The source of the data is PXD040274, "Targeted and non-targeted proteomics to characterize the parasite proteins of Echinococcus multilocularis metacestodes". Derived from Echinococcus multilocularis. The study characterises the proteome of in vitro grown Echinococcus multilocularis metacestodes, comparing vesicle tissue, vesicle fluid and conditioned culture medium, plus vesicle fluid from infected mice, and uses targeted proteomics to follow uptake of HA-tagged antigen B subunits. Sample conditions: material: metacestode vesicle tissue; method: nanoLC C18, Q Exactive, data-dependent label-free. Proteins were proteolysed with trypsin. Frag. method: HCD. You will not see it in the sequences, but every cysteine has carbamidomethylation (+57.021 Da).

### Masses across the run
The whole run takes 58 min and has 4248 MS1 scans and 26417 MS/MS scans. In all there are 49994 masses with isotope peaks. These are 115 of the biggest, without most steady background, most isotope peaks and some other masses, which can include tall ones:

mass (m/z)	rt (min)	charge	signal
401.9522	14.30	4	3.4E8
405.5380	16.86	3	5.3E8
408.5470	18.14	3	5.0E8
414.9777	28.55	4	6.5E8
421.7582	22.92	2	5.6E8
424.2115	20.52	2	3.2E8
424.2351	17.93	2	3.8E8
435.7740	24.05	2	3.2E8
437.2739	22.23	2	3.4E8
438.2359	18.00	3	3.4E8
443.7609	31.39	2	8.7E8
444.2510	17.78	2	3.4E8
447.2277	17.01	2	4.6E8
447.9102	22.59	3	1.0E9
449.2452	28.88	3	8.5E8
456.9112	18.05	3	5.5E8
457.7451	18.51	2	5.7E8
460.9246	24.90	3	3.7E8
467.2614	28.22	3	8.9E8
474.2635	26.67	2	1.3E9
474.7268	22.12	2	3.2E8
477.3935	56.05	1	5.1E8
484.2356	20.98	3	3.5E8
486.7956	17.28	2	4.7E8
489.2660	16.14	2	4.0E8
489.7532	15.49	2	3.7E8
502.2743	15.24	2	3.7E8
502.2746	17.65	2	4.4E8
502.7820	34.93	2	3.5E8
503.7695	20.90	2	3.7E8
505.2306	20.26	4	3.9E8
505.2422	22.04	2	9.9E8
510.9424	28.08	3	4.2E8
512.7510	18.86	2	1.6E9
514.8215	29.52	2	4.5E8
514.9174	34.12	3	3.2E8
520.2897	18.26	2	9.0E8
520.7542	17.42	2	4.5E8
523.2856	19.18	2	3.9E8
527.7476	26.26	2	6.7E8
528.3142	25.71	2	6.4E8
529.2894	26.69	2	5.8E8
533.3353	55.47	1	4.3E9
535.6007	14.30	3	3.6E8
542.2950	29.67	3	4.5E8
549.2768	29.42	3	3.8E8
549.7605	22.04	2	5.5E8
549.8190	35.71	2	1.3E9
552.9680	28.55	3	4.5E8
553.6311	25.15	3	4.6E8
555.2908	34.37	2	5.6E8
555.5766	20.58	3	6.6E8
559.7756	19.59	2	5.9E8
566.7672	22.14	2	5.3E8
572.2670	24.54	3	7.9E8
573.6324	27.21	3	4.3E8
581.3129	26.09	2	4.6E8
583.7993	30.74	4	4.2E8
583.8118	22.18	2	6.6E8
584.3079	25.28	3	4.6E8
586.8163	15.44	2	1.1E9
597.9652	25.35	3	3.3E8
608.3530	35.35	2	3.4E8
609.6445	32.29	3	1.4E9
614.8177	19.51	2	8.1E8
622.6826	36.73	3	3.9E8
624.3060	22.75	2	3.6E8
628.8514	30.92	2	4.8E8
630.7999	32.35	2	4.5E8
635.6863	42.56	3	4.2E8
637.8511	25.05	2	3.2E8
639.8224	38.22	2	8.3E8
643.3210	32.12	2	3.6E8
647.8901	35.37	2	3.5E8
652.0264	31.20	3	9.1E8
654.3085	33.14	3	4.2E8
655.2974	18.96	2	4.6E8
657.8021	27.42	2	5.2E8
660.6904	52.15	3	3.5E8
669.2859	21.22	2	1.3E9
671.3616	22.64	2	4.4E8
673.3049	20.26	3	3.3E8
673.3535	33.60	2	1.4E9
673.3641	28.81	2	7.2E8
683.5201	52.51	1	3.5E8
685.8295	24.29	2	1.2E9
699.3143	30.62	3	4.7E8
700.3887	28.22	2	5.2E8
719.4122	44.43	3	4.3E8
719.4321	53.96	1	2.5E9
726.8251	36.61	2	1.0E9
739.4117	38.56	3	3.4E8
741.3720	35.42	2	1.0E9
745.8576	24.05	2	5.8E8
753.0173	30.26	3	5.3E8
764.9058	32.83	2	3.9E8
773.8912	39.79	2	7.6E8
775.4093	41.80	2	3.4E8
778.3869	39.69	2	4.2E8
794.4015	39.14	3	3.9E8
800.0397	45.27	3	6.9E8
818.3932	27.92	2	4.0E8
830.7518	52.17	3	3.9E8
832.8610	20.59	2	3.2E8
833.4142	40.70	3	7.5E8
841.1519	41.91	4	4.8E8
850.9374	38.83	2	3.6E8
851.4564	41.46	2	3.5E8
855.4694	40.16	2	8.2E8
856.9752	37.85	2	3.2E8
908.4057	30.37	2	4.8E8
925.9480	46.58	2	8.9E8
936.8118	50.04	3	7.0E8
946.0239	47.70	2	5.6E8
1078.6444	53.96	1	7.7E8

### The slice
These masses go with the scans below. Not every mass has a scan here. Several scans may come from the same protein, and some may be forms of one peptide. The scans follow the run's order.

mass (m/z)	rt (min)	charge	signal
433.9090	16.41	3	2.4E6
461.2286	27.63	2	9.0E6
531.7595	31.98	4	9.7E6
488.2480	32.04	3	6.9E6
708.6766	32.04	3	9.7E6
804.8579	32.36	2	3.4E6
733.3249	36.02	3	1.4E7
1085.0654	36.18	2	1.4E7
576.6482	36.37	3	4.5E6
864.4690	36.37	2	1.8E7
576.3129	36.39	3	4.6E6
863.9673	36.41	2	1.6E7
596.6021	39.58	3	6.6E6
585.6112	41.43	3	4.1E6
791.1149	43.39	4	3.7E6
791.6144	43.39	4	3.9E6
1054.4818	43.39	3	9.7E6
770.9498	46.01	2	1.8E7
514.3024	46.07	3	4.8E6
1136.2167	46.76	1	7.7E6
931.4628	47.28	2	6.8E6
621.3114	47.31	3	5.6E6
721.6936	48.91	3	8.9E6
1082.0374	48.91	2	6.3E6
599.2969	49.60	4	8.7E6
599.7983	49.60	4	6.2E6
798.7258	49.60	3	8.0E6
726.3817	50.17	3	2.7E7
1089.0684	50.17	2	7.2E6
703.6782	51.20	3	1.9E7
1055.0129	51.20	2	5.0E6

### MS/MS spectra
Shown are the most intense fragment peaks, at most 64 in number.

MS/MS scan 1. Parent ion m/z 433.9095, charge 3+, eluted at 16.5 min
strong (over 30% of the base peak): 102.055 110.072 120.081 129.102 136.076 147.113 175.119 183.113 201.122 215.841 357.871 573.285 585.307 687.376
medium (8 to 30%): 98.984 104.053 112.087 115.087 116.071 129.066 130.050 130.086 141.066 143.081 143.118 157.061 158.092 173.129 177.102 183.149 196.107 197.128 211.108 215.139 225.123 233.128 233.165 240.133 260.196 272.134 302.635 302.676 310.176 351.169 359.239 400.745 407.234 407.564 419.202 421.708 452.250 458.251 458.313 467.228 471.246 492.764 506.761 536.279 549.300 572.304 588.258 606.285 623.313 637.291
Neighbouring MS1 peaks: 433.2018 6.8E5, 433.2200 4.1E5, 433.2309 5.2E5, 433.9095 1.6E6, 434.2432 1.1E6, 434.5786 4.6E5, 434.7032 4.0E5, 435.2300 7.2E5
Hits: {"LDRDRGEVALR": "99%"}
Peak identities: 102.06 (Imm-E); 112.09 (Imm-R-NH3); 158.09 (y1-NH3); 175.12 (y1); 201.12 (a2); 211.11 (b2-H2O); 357.87 (y9^3); 359.24 (y3); 400.75 (y7^2); 421.71 (b7^2); 458.25 (y8^2); 458.31 (y4); 471.25 (b8^2); 506.76 (b9^2); 585.31 (y10-NH3^2)

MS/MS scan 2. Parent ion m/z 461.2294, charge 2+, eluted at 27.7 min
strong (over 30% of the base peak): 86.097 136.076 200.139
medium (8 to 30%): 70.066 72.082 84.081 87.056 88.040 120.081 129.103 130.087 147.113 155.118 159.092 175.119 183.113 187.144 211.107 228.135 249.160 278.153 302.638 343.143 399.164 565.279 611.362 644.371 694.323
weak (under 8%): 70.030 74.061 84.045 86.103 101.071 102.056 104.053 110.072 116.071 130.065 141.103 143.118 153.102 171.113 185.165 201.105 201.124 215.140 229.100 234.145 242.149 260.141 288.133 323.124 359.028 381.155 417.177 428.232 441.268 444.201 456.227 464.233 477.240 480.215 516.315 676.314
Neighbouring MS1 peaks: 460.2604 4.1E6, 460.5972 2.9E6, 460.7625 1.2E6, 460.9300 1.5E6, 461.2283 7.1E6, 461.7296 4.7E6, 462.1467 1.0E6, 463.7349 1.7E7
Hits: {"NLETWMK": "99%"}
Peak identities: 74.06 (Imm-T); 84.05 (Imm-E-H2O); 84.08 (Imm-K-NH3); 86.10 (Imm-L/I); 87.06 (a1); 102.06 (Imm-E); 104.05 (Imm-M); 129.10 (y1-H2O); 130.09 (y1-NH3); 147.11 (y1); 159.09 (Imm-W); 200.14 (a2); 211.11 (b2-NH3); 228.14 (b2); 260.14 (y2-H2O); 278.15 (y2); 399.16 (int. ETW-H2O); 417.18 (int. ETW); 464.23 (y3); 565.28 (y4); 676.31 (y5-H2O); 694.32 (y5)

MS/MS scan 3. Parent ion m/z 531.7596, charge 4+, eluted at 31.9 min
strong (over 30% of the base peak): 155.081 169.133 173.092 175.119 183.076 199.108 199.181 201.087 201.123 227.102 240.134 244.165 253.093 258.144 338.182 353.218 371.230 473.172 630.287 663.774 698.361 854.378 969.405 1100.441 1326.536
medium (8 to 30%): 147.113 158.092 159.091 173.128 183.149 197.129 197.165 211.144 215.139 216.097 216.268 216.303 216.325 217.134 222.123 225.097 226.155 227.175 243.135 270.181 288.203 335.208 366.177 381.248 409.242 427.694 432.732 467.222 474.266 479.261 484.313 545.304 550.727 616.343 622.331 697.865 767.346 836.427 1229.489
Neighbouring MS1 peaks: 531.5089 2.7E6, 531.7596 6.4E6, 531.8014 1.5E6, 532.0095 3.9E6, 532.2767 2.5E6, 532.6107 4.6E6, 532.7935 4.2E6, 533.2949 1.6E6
Hits: {"EALIEKLPEMDSHYEYR isolated at M+1": "99%"}
Peak identities: 158.09 (y1-NH3); 173.09 (a2); 175.12 (y1); 183.08 (b2-H2O); 201.09 (b2); 338.18 (y2); 353.22 (int. IEK-H2O); 371.23 (int. IEK); 409.24 (b4-H2O); 427.69 (y6^2); 467.22 (y3); 473.17 (int. PEMD); 484.31 (int. LIEK); 550.73 (y8^2); 630.29 (y4); 663.77 (y10^2); 767.35 (y5); 854.38 (y6); 969.41 (y7); 1100.44 (y8); 1229.49 (y9); 1326.54 (y10)

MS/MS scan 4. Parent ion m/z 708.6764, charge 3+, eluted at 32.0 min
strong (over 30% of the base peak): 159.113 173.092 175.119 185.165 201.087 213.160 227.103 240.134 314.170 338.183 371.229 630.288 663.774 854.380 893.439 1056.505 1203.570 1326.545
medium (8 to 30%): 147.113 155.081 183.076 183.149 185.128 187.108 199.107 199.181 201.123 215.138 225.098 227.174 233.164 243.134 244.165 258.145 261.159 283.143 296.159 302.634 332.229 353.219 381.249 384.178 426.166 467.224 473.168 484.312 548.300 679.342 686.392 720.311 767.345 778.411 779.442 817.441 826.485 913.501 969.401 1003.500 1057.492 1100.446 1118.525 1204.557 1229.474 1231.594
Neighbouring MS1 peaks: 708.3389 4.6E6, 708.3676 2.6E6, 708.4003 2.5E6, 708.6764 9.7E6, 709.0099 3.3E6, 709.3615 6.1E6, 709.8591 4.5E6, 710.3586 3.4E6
Hits: {"EALIEKLPEMDSHYEYR isolated at M+1": "99%"}
Peak identities: 173.09 (a2); 175.12 (y1); 183.08 (b2-H2O); 185.13 (int. AL); 199.11 (int. PE-CO); 199.18 (int. LI-CO); 201.09 (b2); 215.14 (int. IE-CO); 225.10 (int. SH); 227.10 (int. PE); 227.17 (int. LI); 240.13 (int. EK-H2O); 243.13 (int. IE); 258.15 (int. EK); 296.16 (b3-H2O); 314.17 (b3); 338.18 (y2); 353.22 (int. IEK-H2O); 371.23 (int. IEK); 384.18 (y5^2); 467.22 (y3); 473.17 (int. PEMD); 484.31 (int. LIEK); 630.29 (y4); 663.77 (y10^2); 720.31 (y11^2); 767.35 (y5); 854.38 (y6); 969.40 (y7); 1100.45 (y8); 1229.47 (y9); 1326.55 (y10)

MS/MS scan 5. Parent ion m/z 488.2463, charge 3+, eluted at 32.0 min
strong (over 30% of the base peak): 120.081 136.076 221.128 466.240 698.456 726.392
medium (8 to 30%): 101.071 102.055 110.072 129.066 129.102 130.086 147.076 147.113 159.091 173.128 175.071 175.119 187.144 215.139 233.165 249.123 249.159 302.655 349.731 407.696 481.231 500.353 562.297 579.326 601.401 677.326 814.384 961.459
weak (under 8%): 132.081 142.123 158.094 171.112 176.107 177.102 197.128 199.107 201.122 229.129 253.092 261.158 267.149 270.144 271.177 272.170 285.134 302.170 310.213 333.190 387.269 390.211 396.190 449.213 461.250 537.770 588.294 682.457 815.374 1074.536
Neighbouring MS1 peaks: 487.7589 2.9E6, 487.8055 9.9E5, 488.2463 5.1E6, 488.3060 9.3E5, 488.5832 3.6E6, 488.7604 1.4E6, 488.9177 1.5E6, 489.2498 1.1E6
Hits: {"SSLTLFHDTAGWK": "90%"}
Peak identities: 110.07 (Imm-H); 120.08 (Imm-F); 129.10 (y1-H2O); 130.09 (y1-NH3); 147.08 (a2); 147.11 (y1); 159.09 (Imm-W); 175.07 (b2); 270.14 (b3-H2O); 302.17 (int. SLT); 333.19 (y2); 390.21 (y3); 407.70 (y7^2); 461.25 (y4); 481.23 (y8^2); 537.77 (y9^2); 562.30 (y5); 588.29 (y10^2); 677.33 (y6); 814.38 (y7); 961.46 (y8); 1074.54 (y9)
Apparently also in the isolation window: TFFIGYAR, charge 2, m/z 487.76; its peaks: 175.12 (y1); 249.12 (b2); 396.19 (b3); 466.24 (y4); 579.33 (y5); 726.39 (y6)

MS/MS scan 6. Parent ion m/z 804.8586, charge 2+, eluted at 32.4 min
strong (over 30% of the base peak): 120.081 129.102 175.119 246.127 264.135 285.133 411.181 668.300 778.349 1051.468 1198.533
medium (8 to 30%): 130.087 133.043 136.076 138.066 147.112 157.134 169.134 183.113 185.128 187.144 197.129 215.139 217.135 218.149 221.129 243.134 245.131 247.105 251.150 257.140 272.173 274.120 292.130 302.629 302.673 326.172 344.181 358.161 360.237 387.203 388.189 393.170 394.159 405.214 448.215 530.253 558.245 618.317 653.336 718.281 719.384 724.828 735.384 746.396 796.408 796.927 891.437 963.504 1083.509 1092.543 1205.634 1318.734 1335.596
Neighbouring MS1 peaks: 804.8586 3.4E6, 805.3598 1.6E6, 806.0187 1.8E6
Hits: {"CLHFCICGLGSER": "99%"}
Peak identities: 120.08 (Imm-F); 133.04 (a1); 175.12 (y1); 246.13 (a2); 251.15 (int. LH); 257.14 (int. HF-CO); 274.12 (b2); 285.13 (int. HF); 393.17 (b3-H2O); 411.18 (b3); 448.22 (y4); 530.25 (a4); 558.25 (b4); 618.32 (y6); 668.30 (y11^2); 718.28 (b5); 778.35 (y7); 891.44 (y8); 1051.47 (y9); 1198.53 (y10); 1335.60 (y11)

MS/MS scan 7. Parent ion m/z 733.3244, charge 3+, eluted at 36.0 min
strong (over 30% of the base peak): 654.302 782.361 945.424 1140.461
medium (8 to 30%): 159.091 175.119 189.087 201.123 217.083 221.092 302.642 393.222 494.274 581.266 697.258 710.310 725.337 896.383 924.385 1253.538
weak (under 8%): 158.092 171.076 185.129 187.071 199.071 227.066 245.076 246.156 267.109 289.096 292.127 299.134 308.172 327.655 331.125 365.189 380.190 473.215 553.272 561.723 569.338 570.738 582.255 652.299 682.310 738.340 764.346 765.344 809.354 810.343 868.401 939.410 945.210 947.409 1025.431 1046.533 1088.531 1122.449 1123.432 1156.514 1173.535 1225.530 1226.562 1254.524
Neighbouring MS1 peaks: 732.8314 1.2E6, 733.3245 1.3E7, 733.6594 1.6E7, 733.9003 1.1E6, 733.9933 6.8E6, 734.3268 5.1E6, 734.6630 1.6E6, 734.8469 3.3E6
Hits: {"SENLHEWEDIYGACTFAR": "99%"}
Peak identities: 158.09 (y1-NH3); 159.09 (Imm-W); 175.12 (y1); 189.09 (a2); 199.07 (b2-H2O); 217.08 (b2); 221.09 (int. YG); 227.07 (int. ED-H2O); 245.08 (int. ED); 246.16 (y2); 267.11 (int. HE); 289.10 (int. GAC); 292.13 (int. YGA); 327.66 (y5^2); 331.13 (b3); 380.19 (int. LHE); 393.22 (y3); 473.22 (y8^2); 494.27 (y4); 553.27 (a5); 561.72 (b9-H2O^2); 570.74 (b9^2); 581.27 (b5); 654.30 (y5); 682.31 (a6); 710.31 (b6); 725.34 (y6); 764.35 (y7-H2O); 782.36 (y7); 809.35 (y13^2); 896.38 (b7); 945.42 (y8); 1025.43 (b8); 1122.45 (b9-H2O); 1123.43 (b9-NH3); 1140.46 (b9); 1156.51 (y10-NH3); 1173.54 (y10); 1253.54 (b10)

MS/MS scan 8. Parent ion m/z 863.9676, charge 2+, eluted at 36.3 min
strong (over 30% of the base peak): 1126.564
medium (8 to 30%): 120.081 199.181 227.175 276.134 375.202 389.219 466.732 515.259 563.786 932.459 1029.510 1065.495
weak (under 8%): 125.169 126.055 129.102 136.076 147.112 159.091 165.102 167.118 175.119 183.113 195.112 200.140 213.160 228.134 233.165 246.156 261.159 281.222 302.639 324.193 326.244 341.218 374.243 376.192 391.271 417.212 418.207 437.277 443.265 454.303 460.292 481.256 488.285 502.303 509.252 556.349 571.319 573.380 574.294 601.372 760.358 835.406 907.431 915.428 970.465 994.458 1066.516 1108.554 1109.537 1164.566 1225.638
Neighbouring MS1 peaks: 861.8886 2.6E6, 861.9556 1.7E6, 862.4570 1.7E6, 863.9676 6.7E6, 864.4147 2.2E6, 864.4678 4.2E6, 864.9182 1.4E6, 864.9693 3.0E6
Hits: {"LLFQVPPPPGQSYQR": "99%"}
Peak identities: 120.08 (Imm-F); 136.08 (Imm-Y); 167.12 (int. PP-CO); 175.12 (y1); 195.11 (int. PP); 199.18 (a2); 200.14 (int. QV-CO); 227.18 (b2); 228.13 (int. QV); 233.17 (int. LF-CO); 261.16 (int. LF); 276.13 (int. FQ); 374.24 (b3); 375.20 (int. FQV); 389.22 (int. LFQ); 418.21 (y7^2); 466.73 (y8^2); 488.29 (int. LFQV); 502.30 (b4); 515.26 (y9^2); 563.79 (y10^2); 573.38 (a5); 574.29 (int. PPPPGQ); 601.37 (b5); 835.41 (y7); 915.43 (y8-NH3); 932.46 (y8); 1029.51 (y9); 1108.55 (y10-H2O); 1109.54 (y10-NH3); 1126.56 (y10); 1225.64 (y11)

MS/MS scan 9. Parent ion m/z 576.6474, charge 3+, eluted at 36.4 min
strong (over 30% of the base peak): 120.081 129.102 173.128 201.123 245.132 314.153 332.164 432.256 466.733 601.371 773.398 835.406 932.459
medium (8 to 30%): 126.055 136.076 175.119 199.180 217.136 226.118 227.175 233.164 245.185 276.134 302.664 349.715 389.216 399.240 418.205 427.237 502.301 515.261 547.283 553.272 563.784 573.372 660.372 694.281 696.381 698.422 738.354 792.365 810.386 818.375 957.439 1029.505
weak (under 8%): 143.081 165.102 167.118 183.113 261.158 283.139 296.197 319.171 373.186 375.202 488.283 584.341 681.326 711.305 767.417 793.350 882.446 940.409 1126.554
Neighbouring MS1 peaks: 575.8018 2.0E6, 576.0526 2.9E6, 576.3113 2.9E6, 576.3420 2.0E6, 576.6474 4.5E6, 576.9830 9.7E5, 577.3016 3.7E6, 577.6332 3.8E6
Hits: {"LLFQVPPPPGQSYQR isolated at M+1": "99%"}
Peak identities: 120.08 (Imm-F); 136.08 (Imm-Y); 175.12 (y1); 199.18 (a2); 227.18 (b2); 233.16 (int. LF-CO); 261.16 (int. LF); 276.13 (int. FQ); 283.14 (int. PGQ); 332.16 (y5-H2O^2); 375.20 (int. FQV); 389.22 (int. LFQ); 418.21 (y7^2); 466.73 (y8^2); 488.28 (int. LFQV); 502.30 (b4); 515.26 (y9^2); 553.27 (y4); 563.78 (y10^2); 573.37 (a5); 584.34 (b5-NH3); 601.37 (b5); 681.33 (y5); 698.42 (b6); 738.35 (y6); 818.38 (y7-NH3); 835.41 (y7); 932.46 (y8); 1029.51 (y9); 1126.55 (y10)

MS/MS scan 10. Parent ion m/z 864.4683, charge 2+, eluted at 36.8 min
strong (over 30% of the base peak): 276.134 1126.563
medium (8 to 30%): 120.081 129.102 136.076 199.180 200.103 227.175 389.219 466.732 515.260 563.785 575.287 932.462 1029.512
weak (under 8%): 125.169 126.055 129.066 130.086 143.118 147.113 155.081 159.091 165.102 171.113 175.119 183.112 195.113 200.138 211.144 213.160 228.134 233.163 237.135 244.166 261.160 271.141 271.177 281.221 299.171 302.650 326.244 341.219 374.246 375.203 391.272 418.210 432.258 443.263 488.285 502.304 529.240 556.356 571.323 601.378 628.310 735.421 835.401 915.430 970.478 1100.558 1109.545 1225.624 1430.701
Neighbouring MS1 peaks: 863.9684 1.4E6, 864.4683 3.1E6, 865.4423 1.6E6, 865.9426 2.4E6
Hits: {"LLFQVPPPPGQSYQR isolated at M+1": "99%"}
Peak identities: 120.08 (Imm-F); 136.08 (Imm-Y); 155.08 (int. PG); 175.12 (y1); 195.11 (int. PP); 199.18 (a2); 200.14 (int. QV-CO); 227.18 (b2); 228.13 (int. QV); 233.16 (int. LF-CO); 261.16 (int. LF); 276.13 (int. FQ); 374.25 (b3); 375.20 (int. FQV); 389.22 (int. LFQ); 418.21 (y7^2); 466.73 (y8^2); 488.29 (int. LFQV); 502.30 (b4); 515.26 (y9^2); 563.79 (y10^2); 601.38 (b5); 835.40 (y7); 915.43 (y8-NH3); 932.46 (y8); 1029.51 (y9); 1109.55 (y10-NH3); 1126.56 (y10); 1225.62 (y11)

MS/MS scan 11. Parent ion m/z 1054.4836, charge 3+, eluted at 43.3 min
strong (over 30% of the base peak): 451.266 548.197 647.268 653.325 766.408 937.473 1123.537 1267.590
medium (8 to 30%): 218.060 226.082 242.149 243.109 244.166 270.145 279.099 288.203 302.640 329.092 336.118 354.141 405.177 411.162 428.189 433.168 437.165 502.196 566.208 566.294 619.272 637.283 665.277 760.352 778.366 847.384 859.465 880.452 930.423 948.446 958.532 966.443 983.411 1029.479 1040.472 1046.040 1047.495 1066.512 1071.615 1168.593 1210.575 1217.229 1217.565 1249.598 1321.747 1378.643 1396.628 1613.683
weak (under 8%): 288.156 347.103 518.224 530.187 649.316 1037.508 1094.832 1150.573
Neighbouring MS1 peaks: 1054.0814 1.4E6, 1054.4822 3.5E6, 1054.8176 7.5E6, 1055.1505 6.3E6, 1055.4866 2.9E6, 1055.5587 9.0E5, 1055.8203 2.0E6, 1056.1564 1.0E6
Hits: {"ETGYDVLSTVIQNQGCEGSGEGNISDYIR": "99%"}
Peak identities: 218.06 (int. GC); 242.15 (int. IQ); 243.11 (int. QN); 270.15 (int. STV-H2O); 279.10 (int. YD); 288.16 (int. STV); 288.20 (y2); 329.09 (int. GCE-H2O); 336.12 (int. GYD); 347.10 (int. GCE); 428.19 (int. QNQG); 433.17 (b4-H2O); 437.17 (int. TGYD); 451.27 (y3); 548.20 (b5-H2O); 566.21 (b5); 566.29 (y4); 637.28 (a6); 647.27 (b6-H2O); 653.33 (y5); 665.28 (b6); 760.35 (b7-H2O); 766.41 (y6); 778.37 (b7); 847.38 (b8-H2O); 880.45 (y7); 937.47 (y8); 966.44 (b9); 1047.50 (b10-H2O); 1066.51 (y9); 1123.54 (y10); 1210.58 (y11); 1267.59 (y12); 1396.63 (y13); 1613.68 (y15)

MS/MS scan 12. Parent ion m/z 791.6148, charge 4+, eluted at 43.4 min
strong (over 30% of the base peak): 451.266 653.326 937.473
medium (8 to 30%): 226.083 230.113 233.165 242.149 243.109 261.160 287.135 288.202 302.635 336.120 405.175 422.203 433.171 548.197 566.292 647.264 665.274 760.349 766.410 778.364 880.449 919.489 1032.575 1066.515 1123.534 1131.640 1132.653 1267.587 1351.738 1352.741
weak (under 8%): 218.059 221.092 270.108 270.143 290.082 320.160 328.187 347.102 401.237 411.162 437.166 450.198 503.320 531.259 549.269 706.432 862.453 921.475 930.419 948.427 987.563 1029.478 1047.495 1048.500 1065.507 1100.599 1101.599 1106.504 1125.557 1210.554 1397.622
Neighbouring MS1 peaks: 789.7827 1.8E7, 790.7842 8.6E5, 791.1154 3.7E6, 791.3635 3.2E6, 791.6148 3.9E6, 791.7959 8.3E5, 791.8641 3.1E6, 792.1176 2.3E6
Hits: {"ETGYDVLSTVIQNQGCEGSGEGNISDYIR isolated at M+2": "98%"}
Peak identities: 218.06 (int. GC); 221.09 (int. GY); 242.15 (int. IQ); 243.11 (int. QN); 270.11 (b3-H2O); 288.20 (y2); 290.08 (int. CE); 328.19 (int. DVL); 336.12 (int. GYD); 347.10 (int. GCE); 401.24 (int. VLST); 433.17 (b4-H2O); 437.17 (int. TGYD); 451.27 (y3); 548.20 (b5-H2O); 549.27 (y4-NH3); 566.29 (y4); 647.26 (b6-H2O); 653.33 (y5); 665.27 (b6); 760.35 (b7-H2O); 766.41 (y6); 778.36 (b7); 880.45 (y7); 937.47 (y8); 948.43 (b9-H2O); 1047.50 (b10-H2O); 1048.50 (y9-H2O); 1065.51 (b10); 1066.52 (y9); 1106.50 (y10-NH3); 1123.53 (y10); 1210.55 (y11); 1267.59 (y12)

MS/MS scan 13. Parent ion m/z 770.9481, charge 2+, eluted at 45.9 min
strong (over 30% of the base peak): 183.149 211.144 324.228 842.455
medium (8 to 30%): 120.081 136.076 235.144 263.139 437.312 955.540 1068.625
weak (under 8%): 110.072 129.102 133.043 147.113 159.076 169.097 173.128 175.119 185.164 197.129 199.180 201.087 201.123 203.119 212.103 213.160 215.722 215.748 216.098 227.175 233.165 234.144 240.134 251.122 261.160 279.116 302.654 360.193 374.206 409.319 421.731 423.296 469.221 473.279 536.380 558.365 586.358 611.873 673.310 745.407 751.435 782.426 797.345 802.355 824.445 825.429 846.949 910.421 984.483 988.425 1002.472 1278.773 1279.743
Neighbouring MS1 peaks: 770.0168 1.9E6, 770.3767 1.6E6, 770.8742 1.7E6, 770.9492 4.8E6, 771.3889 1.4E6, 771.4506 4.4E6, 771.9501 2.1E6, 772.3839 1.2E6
Hits: {"VYPILLPPLCLSR": "99%"}
Peak identities: 133.04 (Imm-C(cam)); 136.08 (Imm-Y); 173.13 (int. LS-CO); 175.12 (y1); 183.15 (int. PI-CO); 199.18 (int. IL-CO); 201.12 (int. LS); 211.14 (int. PI); 227.18 (int. IL); 235.14 (a2); 263.14 (b2); 324.23 (int. PIL); 360.19 (b3); 374.21 (int. YPI); 421.73 (y7^2); 437.31 (int. PILL); 473.28 (b4); 558.37 (a5); 586.36 (b5); 745.41 (y6); 824.45 (y7-H2O); 825.43 (y7-NH3); 842.46 (y7); 955.54 (y8); 1068.63 (y9); 1278.77 (y11); 1279.74 (b11)

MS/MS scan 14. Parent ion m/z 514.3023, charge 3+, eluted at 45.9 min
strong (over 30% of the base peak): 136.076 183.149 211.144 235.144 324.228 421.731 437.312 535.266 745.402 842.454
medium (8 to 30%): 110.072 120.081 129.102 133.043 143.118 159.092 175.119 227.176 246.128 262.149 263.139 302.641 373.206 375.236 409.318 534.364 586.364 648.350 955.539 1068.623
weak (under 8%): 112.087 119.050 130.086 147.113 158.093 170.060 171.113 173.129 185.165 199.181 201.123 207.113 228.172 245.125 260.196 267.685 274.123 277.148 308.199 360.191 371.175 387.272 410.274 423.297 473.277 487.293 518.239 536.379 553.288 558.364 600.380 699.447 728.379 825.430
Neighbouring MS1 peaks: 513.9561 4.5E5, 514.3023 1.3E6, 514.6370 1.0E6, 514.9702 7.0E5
The same neutral mass as scan 13, at another charge and at about the same time. The peaks in common include that scan's b4, b5, y1, y6, y7, y7^2, y8 and y9.
Hits: {"VYPILLPPLCLSR": "99%"}
Peak identities: 112.09 (Imm-R-NH3); 133.04 (Imm-C(cam)); 136.08 (Imm-Y); 158.09 (y1-NH3); 173.13 (int. LS-CO); 175.12 (y1); 183.15 (int. PI-CO); 199.18 (int. IL-CO); 201.12 (int. LS); 211.14 (int. PI); 227.18 (int. IL); 235.14 (a2); 245.13 (b2-H2O); 246.13 (int. LC-CO); 262.15 (y2); 263.14 (b2); 274.12 (int. LC); 308.20 (int. LPP); 324.23 (int. PIL); 360.19 (b3); 371.18 (int. PLC); 373.21 (y6^2); 375.24 (y3); 421.73 (y7^2); 437.31 (int. PILL); 473.28 (b4); 487.29 (int. YPIL); 518.24 (y4-NH3); 534.36 (int. PILLP); 535.27 (y4); 558.36 (a5); 586.36 (b5); 648.35 (y5); 699.45 (b6); 728.38 (y6-NH3); 745.40 (y6); 825.43 (y7-NH3); 842.45 (y7); 955.54 (y8); 1068.62 (y9)

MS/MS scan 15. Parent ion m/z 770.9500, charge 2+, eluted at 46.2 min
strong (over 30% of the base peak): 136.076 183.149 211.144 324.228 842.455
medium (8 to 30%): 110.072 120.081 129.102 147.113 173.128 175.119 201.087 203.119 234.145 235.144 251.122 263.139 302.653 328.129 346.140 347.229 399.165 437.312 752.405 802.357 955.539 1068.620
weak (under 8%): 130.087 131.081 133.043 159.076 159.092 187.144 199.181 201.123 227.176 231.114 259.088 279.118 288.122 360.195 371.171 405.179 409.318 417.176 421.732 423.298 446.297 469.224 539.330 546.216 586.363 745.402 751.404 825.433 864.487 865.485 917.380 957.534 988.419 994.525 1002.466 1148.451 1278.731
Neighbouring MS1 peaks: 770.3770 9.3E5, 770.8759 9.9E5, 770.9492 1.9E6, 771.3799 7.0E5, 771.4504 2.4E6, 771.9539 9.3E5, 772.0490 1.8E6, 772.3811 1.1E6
The same neutral mass as scan 14, in a different charge state and at about the same time. The peaks in common include scan 14's b3, b5, y1, y6, y7, y7^2, y8 and y9.
Hits: {"VYPILLPPLCLSR": "99%"}
Peak identities: 133.04 (Imm-C(cam)); 136.08 (Imm-Y); 175.12 (y1); 235.14 (a2); 263.14 (b2); 324.23 (int. PIL); 360.20 (b3); 421.73 (y7^2); 437.31 (int. PILL); 586.36 (b5); 745.40 (y6); 825.43 (y7-NH3); 842.46 (y7); 955.54 (y8); 1068.62 (y9)

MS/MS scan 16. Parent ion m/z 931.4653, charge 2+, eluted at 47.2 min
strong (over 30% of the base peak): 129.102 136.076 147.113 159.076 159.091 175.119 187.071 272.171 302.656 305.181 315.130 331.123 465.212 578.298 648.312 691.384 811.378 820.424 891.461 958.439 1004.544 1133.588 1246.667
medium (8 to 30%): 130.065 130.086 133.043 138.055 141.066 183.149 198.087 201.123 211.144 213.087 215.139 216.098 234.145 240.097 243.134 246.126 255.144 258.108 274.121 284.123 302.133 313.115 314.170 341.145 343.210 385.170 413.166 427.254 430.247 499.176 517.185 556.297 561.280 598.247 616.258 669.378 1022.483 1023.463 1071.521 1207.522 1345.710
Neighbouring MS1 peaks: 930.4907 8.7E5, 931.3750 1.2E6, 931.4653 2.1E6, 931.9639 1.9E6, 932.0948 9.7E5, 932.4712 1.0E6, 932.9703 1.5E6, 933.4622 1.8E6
Hits: {"GEQSDVLELAELLCASK": "99%"}
Peak identities: 129.10 (y1-H2O); 130.09 (y1-NH3); 133.04 (Imm-C(cam)); 147.11 (y1); 159.08 (a2); 187.07 (b2); 198.09 (int. QS-H2O); 215.14 (int. LE-CO); 216.10 (int. QS); 234.15 (y2); 240.10 (int. EQ-H2O); 243.13 (int. LE); 246.13 (int. LC-CO); 258.11 (int. EQ); 274.12 (int. LC); 284.12 (int. SDV-H2O); 302.13 (int. SDV); 305.18 (y3); 313.12 (int. QSD-H2O); 314.17 (int. ELA); 315.13 (b3); 331.12 (int. QSD); 427.25 (int. LELA); 465.21 (y4); 499.18 (b5-H2O); 517.19 (b5); 578.30 (y5); 598.25 (b6-H2O); 616.26 (b6); 691.38 (y6); 820.42 (y7); 891.46 (y8); 1004.54 (y9); 1133.59 (y10); 1246.67 (y11)

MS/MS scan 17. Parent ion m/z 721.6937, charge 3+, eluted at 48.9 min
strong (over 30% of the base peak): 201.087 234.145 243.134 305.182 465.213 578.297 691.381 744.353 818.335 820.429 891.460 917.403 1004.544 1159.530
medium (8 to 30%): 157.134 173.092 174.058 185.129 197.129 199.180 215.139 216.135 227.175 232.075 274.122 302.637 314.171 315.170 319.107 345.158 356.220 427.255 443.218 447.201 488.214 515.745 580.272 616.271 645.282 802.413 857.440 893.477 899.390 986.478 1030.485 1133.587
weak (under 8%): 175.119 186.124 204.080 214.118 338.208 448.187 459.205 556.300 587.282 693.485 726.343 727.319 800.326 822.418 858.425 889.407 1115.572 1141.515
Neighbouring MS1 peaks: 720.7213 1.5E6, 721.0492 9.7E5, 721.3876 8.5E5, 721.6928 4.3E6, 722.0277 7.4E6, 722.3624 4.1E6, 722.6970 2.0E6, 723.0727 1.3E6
Compared with scan 16, this peptide measures about 301.14 Da heavier. Recurring here: scan 16's y3, y4, y5, y6, y7, y8, y9 and y10. Moved by the same mass: scan 16's b2 to 488.21 (b4 here), b3 to 616.27 (b5 here), b5 to 818.34 (b7 here), b6 to 917.40 (b8 here).
Hits: {"[+42.0106]-MKGEQSDVLELAELLCASK": "99%"}
Peak identities: 157.13 (int. LA-CO); 173.09 (int. AE-CO); 174.06 (b1); 185.13 (int. LA); 186.12 (int. KG); 199.18 (int. LL-CO); 201.09 (int. AE); 204.08 (int. CA-CO); 215.14 (int. LE-CO); 216.14 (y2-H2O); 227.18 (int. LL); 232.08 (int. CA); 234.15 (y2); 243.13 (int. LE); 274.12 (int. LC); 305.18 (y3); 314.17 (int. ELA); 319.11 (int. CAS); 338.21 (int. LEL-H2O); 345.16 (int. LCA); 356.22 (int. LEL); 427.26 (int. LELA); 447.20 (y4-H2O); 448.19 (y4-NH3); 459.21 (b8^2); 465.21 (y4); 488.21 (b4); 515.75 (b9^2); 578.30 (y5); 580.27 (b10^2); 616.27 (b5); 691.38 (y6); 800.33 (b7-H2O); 802.41 (y7-H2O); 818.34 (b7); 820.43 (y7); 889.41 (a8); 891.46 (y8); 899.39 (b8-H2O); 917.40 (b8); 1004.54 (y9); 1030.49 (b9); 1115.57 (y10-H2O); 1133.59 (y10); 1141.52 (b10-H2O); 1159.53 (b10)

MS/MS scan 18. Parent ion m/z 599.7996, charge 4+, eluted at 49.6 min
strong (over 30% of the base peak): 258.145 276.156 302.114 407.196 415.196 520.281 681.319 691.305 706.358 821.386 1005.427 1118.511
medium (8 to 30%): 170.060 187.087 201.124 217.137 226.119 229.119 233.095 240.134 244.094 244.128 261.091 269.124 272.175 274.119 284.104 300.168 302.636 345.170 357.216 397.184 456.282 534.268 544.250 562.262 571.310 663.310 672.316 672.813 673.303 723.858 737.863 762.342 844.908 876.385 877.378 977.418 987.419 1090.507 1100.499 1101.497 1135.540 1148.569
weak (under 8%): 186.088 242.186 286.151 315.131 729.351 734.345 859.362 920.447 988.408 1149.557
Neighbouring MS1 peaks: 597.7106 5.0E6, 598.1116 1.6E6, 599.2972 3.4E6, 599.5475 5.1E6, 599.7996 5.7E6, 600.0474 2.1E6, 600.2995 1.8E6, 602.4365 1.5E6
Hits: {"EREFEANEIKDLVDWIMEK isolated at M+2": "99%"}
Peak identities: 186.09 (int. AN); 201.12 (int. DL-CO); 229.12 (int. DL); 233.10 (int. ME-CO); 242.19 (int. IK); 244.09 (int. NE); 244.13 (int. KD); 258.15 (y2-H2O); 261.09 (int. ME); 269.12 (b2-NH3); 272.18 (int. WI-CO); 274.12 (int. DW-CO); 276.16 (y2); 286.15 (b2); 300.17 (int. WI); 302.11 (int. DW); 315.13 (int. EAN); 345.17 (y5-NH3^2); 357.22 (int. IKD); 397.18 (b3-H2O); 407.20 (y3); 415.20 (b3); 456.28 (int. KDLV); 520.28 (y4); 534.27 (a4); 544.25 (b4-H2O); 562.26 (b4); 663.31 (a5); 672.32 (b11-H2O^2); 672.81 (b11-NH3^2); 681.32 (b11^2); 691.31 (b5); 706.36 (y5); 729.35 (b12-NH3^2); 734.35 (a6); 737.86 (b12^2); 762.34 (b6); 821.39 (y6); 844.91 (b14^2); 859.36 (b7-NH3); 876.39 (b7); 920.45 (y7); 987.42 (b8-H2O); 988.41 (b8-NH3); 1005.43 (b8); 1100.50 (b9-H2O); 1101.50 (b9-H2O isotope); 1118.51 (b9); 1148.57 (y9)

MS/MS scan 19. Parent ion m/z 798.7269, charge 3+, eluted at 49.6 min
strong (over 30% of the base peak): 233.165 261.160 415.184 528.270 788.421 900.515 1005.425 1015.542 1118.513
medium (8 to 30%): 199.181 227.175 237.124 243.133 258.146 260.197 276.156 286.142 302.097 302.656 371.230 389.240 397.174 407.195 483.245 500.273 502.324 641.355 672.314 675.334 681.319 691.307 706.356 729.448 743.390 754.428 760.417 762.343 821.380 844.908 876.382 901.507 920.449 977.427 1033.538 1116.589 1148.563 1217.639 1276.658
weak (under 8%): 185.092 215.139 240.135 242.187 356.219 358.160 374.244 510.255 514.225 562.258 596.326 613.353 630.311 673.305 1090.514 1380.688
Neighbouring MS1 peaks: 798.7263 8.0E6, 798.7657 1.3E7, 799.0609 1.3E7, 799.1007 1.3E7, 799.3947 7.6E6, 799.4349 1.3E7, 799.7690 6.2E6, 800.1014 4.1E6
Hits: {"EREFEANEIKDLVDWIMEK": "98%"}
Peak identities: 258.15 (y2-H2O); 276.16 (y2); 371.23 (int. EIK); 407.20 (y3); 562.26 (b4); 630.31 (y10-NH3^2); 672.31 (b11-H2O^2); 681.32 (b11^2); 691.31 (b5); 706.36 (y5); 762.34 (b6); 821.38 (y6); 844.91 (b14^2); 876.38 (b7); 920.45 (y7); 977.43 (a8); 1005.43 (b8); 1033.54 (y8); 1090.51 (a9); 1118.51 (b9); 1148.56 (y9); 1276.66 (y10)
Apparently also in the isolation window: FILGDEIILYTTDGNNIIELK, charge 3, m/z 798.77; its peaks: 260.20 (y2); 261.16 (b2); 374.24 (b3); 389.24 (y3); 502.32 (y4); 675.33 (b6); 729.45 (y6); 788.42 (b7); 900.52 (y8); 901.51 (b8); 1015.54 (y9); 1116.59 (y10); 1217.64 (y11)

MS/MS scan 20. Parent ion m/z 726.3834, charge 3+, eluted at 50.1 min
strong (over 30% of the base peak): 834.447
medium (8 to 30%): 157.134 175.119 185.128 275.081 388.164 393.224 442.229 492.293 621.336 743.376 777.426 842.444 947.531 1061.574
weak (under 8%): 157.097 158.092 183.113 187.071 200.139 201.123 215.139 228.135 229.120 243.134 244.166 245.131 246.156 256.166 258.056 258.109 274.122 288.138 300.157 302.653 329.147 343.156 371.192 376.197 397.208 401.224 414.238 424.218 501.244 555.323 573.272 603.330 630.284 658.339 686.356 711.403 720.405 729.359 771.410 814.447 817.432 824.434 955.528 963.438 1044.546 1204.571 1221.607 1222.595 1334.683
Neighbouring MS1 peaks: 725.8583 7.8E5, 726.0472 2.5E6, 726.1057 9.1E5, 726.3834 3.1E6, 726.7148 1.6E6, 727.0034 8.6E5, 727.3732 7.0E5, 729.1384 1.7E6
Hits: {"IAAGELMGVLCNLGGVEVFAR isolated at M+1": "99%"}
Peak identities: 157.10 (int. GV); 157.13 (a2); 158.09 (y1-NH3); 175.12 (y1); 185.13 (b2); 187.07 (int. GE); 200.14 (int. NL-CO); 201.12 (int. VE-CO); 215.14 (int. EL-CO); 228.14 (int. NL); 229.12 (int. VE); 243.13 (int. EL); 245.13 (int. LM); 246.16 (y2); 256.17 (b3); 258.11 (int. AGE); 274.12 (int. LC); 275.08 (int. CN); 288.14 (int. MGV); 300.16 (int. GEL); 329.15 (int. AAGE); 371.19 (int. AGEL); 376.20 (y3-NH3); 388.16 (int. LCN); 393.22 (y3); 401.22 (int. LMGV); 414.24 (a5); 424.22 (b5-H2O); 442.23 (b5); 492.29 (y4); 603.33 (y5-H2O); 621.34 (y5); 686.36 (b7); 720.41 (y6); 743.38 (b8); 777.43 (y7); 814.45 (a9); 824.43 (b9-H2O); 834.45 (y8); 842.44 (b9); 947.53 (y9); 955.53 (b10); 1044.55 (y10-NH3); 1061.57 (y10); 1204.57 (y11-NH3); 1221.61 (y11); 1334.68 (y12)

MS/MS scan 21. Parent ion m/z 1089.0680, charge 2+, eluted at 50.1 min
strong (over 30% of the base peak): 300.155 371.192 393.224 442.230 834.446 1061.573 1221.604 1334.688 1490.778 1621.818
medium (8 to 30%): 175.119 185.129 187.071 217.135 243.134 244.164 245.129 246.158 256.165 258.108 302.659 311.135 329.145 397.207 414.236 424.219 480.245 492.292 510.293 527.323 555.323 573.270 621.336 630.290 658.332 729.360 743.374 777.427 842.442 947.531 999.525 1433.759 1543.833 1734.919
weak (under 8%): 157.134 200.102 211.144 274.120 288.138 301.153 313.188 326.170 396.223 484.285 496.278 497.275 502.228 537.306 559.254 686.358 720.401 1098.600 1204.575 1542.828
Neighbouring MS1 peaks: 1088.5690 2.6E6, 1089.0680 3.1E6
Hits: {"IAAGELMGVLCNLGGVEVFAR isolated at M+1": "99%"}
Peak identities: 157.13 (a2); 175.12 (y1); 185.13 (b2); 187.07 (int. GE); 200.10 (int. AAG); 243.13 (int. EL); 245.13 (int. LM); 246.16 (y2); 256.17 (b3); 258.11 (int. AGE); 274.12 (int. LC); 288.14 (int. MGV); 300.16 (int. GEL); 313.19 (b4); 329.15 (int. AAGE); 371.19 (int. AGEL); 393.22 (y3); 414.24 (a5); 424.22 (b5-H2O); 442.23 (b5); 492.29 (y4); 537.31 (b6-H2O); 621.34 (y5); 686.36 (b7); 720.40 (y6); 743.37 (b8); 777.43 (y7); 834.45 (y8); 842.44 (b9); 947.53 (y9); 1061.57 (y10); 1204.58 (y11-NH3); 1221.60 (y11); 1334.69 (y12); 1433.76 (y13); 1490.78 (y14); 1621.82 (y15)

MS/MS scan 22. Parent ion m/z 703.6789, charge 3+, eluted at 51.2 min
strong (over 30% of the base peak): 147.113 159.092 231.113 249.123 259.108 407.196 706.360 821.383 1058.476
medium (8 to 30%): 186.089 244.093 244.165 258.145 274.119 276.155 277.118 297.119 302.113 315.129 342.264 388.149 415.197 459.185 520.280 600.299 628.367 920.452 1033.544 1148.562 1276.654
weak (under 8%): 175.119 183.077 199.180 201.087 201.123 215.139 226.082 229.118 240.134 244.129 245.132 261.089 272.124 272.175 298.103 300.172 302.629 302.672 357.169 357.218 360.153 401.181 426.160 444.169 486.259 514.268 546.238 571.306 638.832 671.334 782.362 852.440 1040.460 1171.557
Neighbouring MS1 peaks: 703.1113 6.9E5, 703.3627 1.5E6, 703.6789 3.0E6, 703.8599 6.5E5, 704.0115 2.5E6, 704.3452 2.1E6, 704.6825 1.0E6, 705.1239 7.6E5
Against scan 19, the neutral mass is about 285.14 Da lighter. Recurring here: scan 19's y2, y3, y5, y6, y7, y8, y9 and y10. Moved by the same mass: scan 19's b4 to 277.12 (b2 here).
Hits: {"EFEANEIKDLVDWIMEK": "99%"}
Peak identities: 147.11 (y1); 159.09 (Imm-W); 183.08 (int. EA-H2O); 186.09 (int. AN); 201.09 (int. EA); 201.12 (int. DL-CO); 226.08 (int. NE-H2O); 229.12 (int. DL); 244.09 (int. NE); 244.13 (int. KD); 245.13 (int. IM); 249.12 (a2); 258.15 (y2-H2O); 259.11 (b2-H2O); 261.09 (int. ME); 272.18 (int. WI-CO); 274.12 (int. DW-CO); 276.16 (y2); 277.12 (b2); 297.12 (int. EAN-H2O); 300.17 (int. WI); 302.11 (int. DW); 315.13 (int. EAN); 388.15 (b3-H2O); 401.18 (int. VDW); 407.20 (y3); 415.20 (int. DWI); 444.17 (int. EANE); 459.19 (b4-H2O); 486.26 (int. EIKD); 514.27 (int. LVDW); 520.28 (y4); 546.24 (int. DWIM); 638.83 (y10^2); 706.36 (y5); 821.38 (y6); 852.44 (y14^2); 920.45 (y7); 1033.54 (y8); 1058.48 (b9-H2O); 1148.56 (y9); 1171.56 (b10-H2O); 1276.65 (y10)

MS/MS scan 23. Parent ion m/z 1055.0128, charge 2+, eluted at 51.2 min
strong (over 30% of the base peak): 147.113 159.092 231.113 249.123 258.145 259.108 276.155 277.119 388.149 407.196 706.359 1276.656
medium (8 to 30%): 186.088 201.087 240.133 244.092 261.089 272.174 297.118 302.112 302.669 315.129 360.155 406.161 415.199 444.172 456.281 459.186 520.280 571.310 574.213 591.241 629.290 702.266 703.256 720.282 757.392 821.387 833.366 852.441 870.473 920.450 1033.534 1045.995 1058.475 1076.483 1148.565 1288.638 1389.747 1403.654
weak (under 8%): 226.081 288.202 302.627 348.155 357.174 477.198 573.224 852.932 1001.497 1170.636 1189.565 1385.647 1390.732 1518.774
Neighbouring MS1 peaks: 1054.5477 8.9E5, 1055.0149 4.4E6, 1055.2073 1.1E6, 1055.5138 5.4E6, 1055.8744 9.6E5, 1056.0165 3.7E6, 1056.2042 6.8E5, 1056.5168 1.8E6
Same neutral mass as scan 22, at another charge and at about the same time. Shared peaks include scan 22's y4, y5, y6, y7, y8, y9, y10 and y14^2.
Hits: {"EFEANEIKDLVDWIMEK": "99%"}
Peak identities: 147.11 (y1); 159.09 (Imm-W); 186.09 (int. AN); 201.09 (int. EA); 226.08 (int. NE-H2O); 244.09 (int. NE); 249.12 (a2); 258.15 (y2-H2O); 259.11 (b2-H2O); 261.09 (int. ME); 276.16 (y2); 277.12 (b2); 297.12 (int. EAN-H2O); 302.11 (int. DW); 315.13 (int. EAN); 348.16 (int. FEA); 357.17 (int. NEI); 388.15 (b3-H2O); 406.16 (b3); 407.20 (y3); 415.20 (int. DWI); 444.17 (int. EANE); 456.28 (int. KDLV); 459.19 (b4-H2O); 477.20 (b4); 520.28 (y4); 573.22 (b5-H2O); 574.21 (b5-NH3); 591.24 (b5); 702.27 (b6-H2O); 703.26 (b6-NH3); 706.36 (y5); 720.28 (b6); 821.39 (y6); 833.37 (b7); 852.44 (y14^2); 920.45 (y7); 1033.53 (y8); 1058.48 (b9-H2O); 1076.48 (b9); 1148.57 (y9); 1189.57 (b10); 1276.66 (y10); 1288.64 (b11); 1385.65 (b12-H2O); 1389.75 (y11); 1403.65 (b12); 1518.77 (y12)

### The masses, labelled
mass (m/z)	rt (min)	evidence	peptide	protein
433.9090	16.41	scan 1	LDRDRGEVALR	Armadillo type fold (A0A087W110)
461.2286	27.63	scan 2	NLETWMK	Armadillo type fold (A0A087W110)
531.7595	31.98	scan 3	EALIEKLPEMDSHYEYR isolated at M+1	Armadillo type fold (A0A087W110)
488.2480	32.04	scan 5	SSLTLFHDTAGWK	Armadillo type fold (A0A087W110)
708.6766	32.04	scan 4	EALIEKLPEMDSHYEYR isolated at M+1	Armadillo type fold (A0A087W110)
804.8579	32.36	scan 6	CLHFCICGLGSER	Armadillo type fold (A0A087W110)
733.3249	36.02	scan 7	SENLHEWEDIYGACTFAR	Armadillo type fold (A0A087W110)
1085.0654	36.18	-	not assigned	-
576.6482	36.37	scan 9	LLFQVPPPPGQSYQR isolated at M+1	Armadillo type fold (A0A087W110)
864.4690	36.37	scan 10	LLFQVPPPPGQSYQR isolated at M+1	Armadillo type fold (A0A087W110)
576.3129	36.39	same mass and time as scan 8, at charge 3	LLFQVPPPPGQSYQR	Armadillo type fold (A0A087W110)
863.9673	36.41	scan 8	LLFQVPPPPGQSYQR	Armadillo type fold (A0A087W110)
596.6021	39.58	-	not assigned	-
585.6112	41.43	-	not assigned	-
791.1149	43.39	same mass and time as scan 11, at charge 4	ETGYDVLSTVIQNQGCEGSGEGNISDYIR	Armadillo type fold (A0A087W110)
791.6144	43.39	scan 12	ETGYDVLSTVIQNQGCEGSGEGNISDYIR isolated at M+2	Armadillo type fold (A0A087W110)
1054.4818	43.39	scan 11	ETGYDVLSTVIQNQGCEGSGEGNISDYIR	Armadillo type fold (A0A087W110)
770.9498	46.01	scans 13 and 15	VYPILLPPLCLSR	Armadillo type fold (A0A087W110)
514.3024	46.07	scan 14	VYPILLPPLCLSR	Armadillo type fold (A0A087W110)
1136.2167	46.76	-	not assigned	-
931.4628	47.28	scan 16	GEQSDVLELAELLCASK	Armadillo type fold (A0A087W110)
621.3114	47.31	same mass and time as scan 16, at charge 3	GEQSDVLELAELLCASK	Armadillo type fold (A0A087W110)
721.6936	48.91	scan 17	[+42.0106]-MKGEQSDVLELAELLCASK	Armadillo type fold (A0A087W110)
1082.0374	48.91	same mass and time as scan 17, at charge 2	[+42.0106]-MKGEQSDVLELAELLCASK	Armadillo type fold (A0A087W110)
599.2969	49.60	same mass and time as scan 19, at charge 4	EREFEANEIKDLVDWIMEK	Armadillo type fold (A0A087W110)
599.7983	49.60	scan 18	EREFEANEIKDLVDWIMEK isolated at M+2	Armadillo type fold (A0A087W110)
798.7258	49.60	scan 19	EREFEANEIKDLVDWIMEK	Armadillo type fold (A0A087W110)
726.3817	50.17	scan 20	IAAGELMGVLCNLGGVEVFAR isolated at M+1	Armadillo type fold (A0A087W110)
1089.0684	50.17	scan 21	IAAGELMGVLCNLGGVEVFAR isolated at M+1	Armadillo type fold (A0A087W110)
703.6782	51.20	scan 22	EFEANEIKDLVDWIMEK	Armadillo type fold (A0A087W110)
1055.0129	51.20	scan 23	EFEANEIKDLVDWIMEK	Armadillo type fold (A0A087W110)

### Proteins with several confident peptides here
- Scans 1, 2, 3, 4, 5, 6, 7, 8, 9, 10, 11, 12, 13, 14, 15, 16, 17, 18, 19, 20, 21, 22 and 23: 14 peptides of Armadillo type fold (EmuJ_000222600, A0A087W110). These scans cover residues 1-19, 21-68, 86-102, 105-125, 169-201, 227-255 and 281-308 of its 678 residues.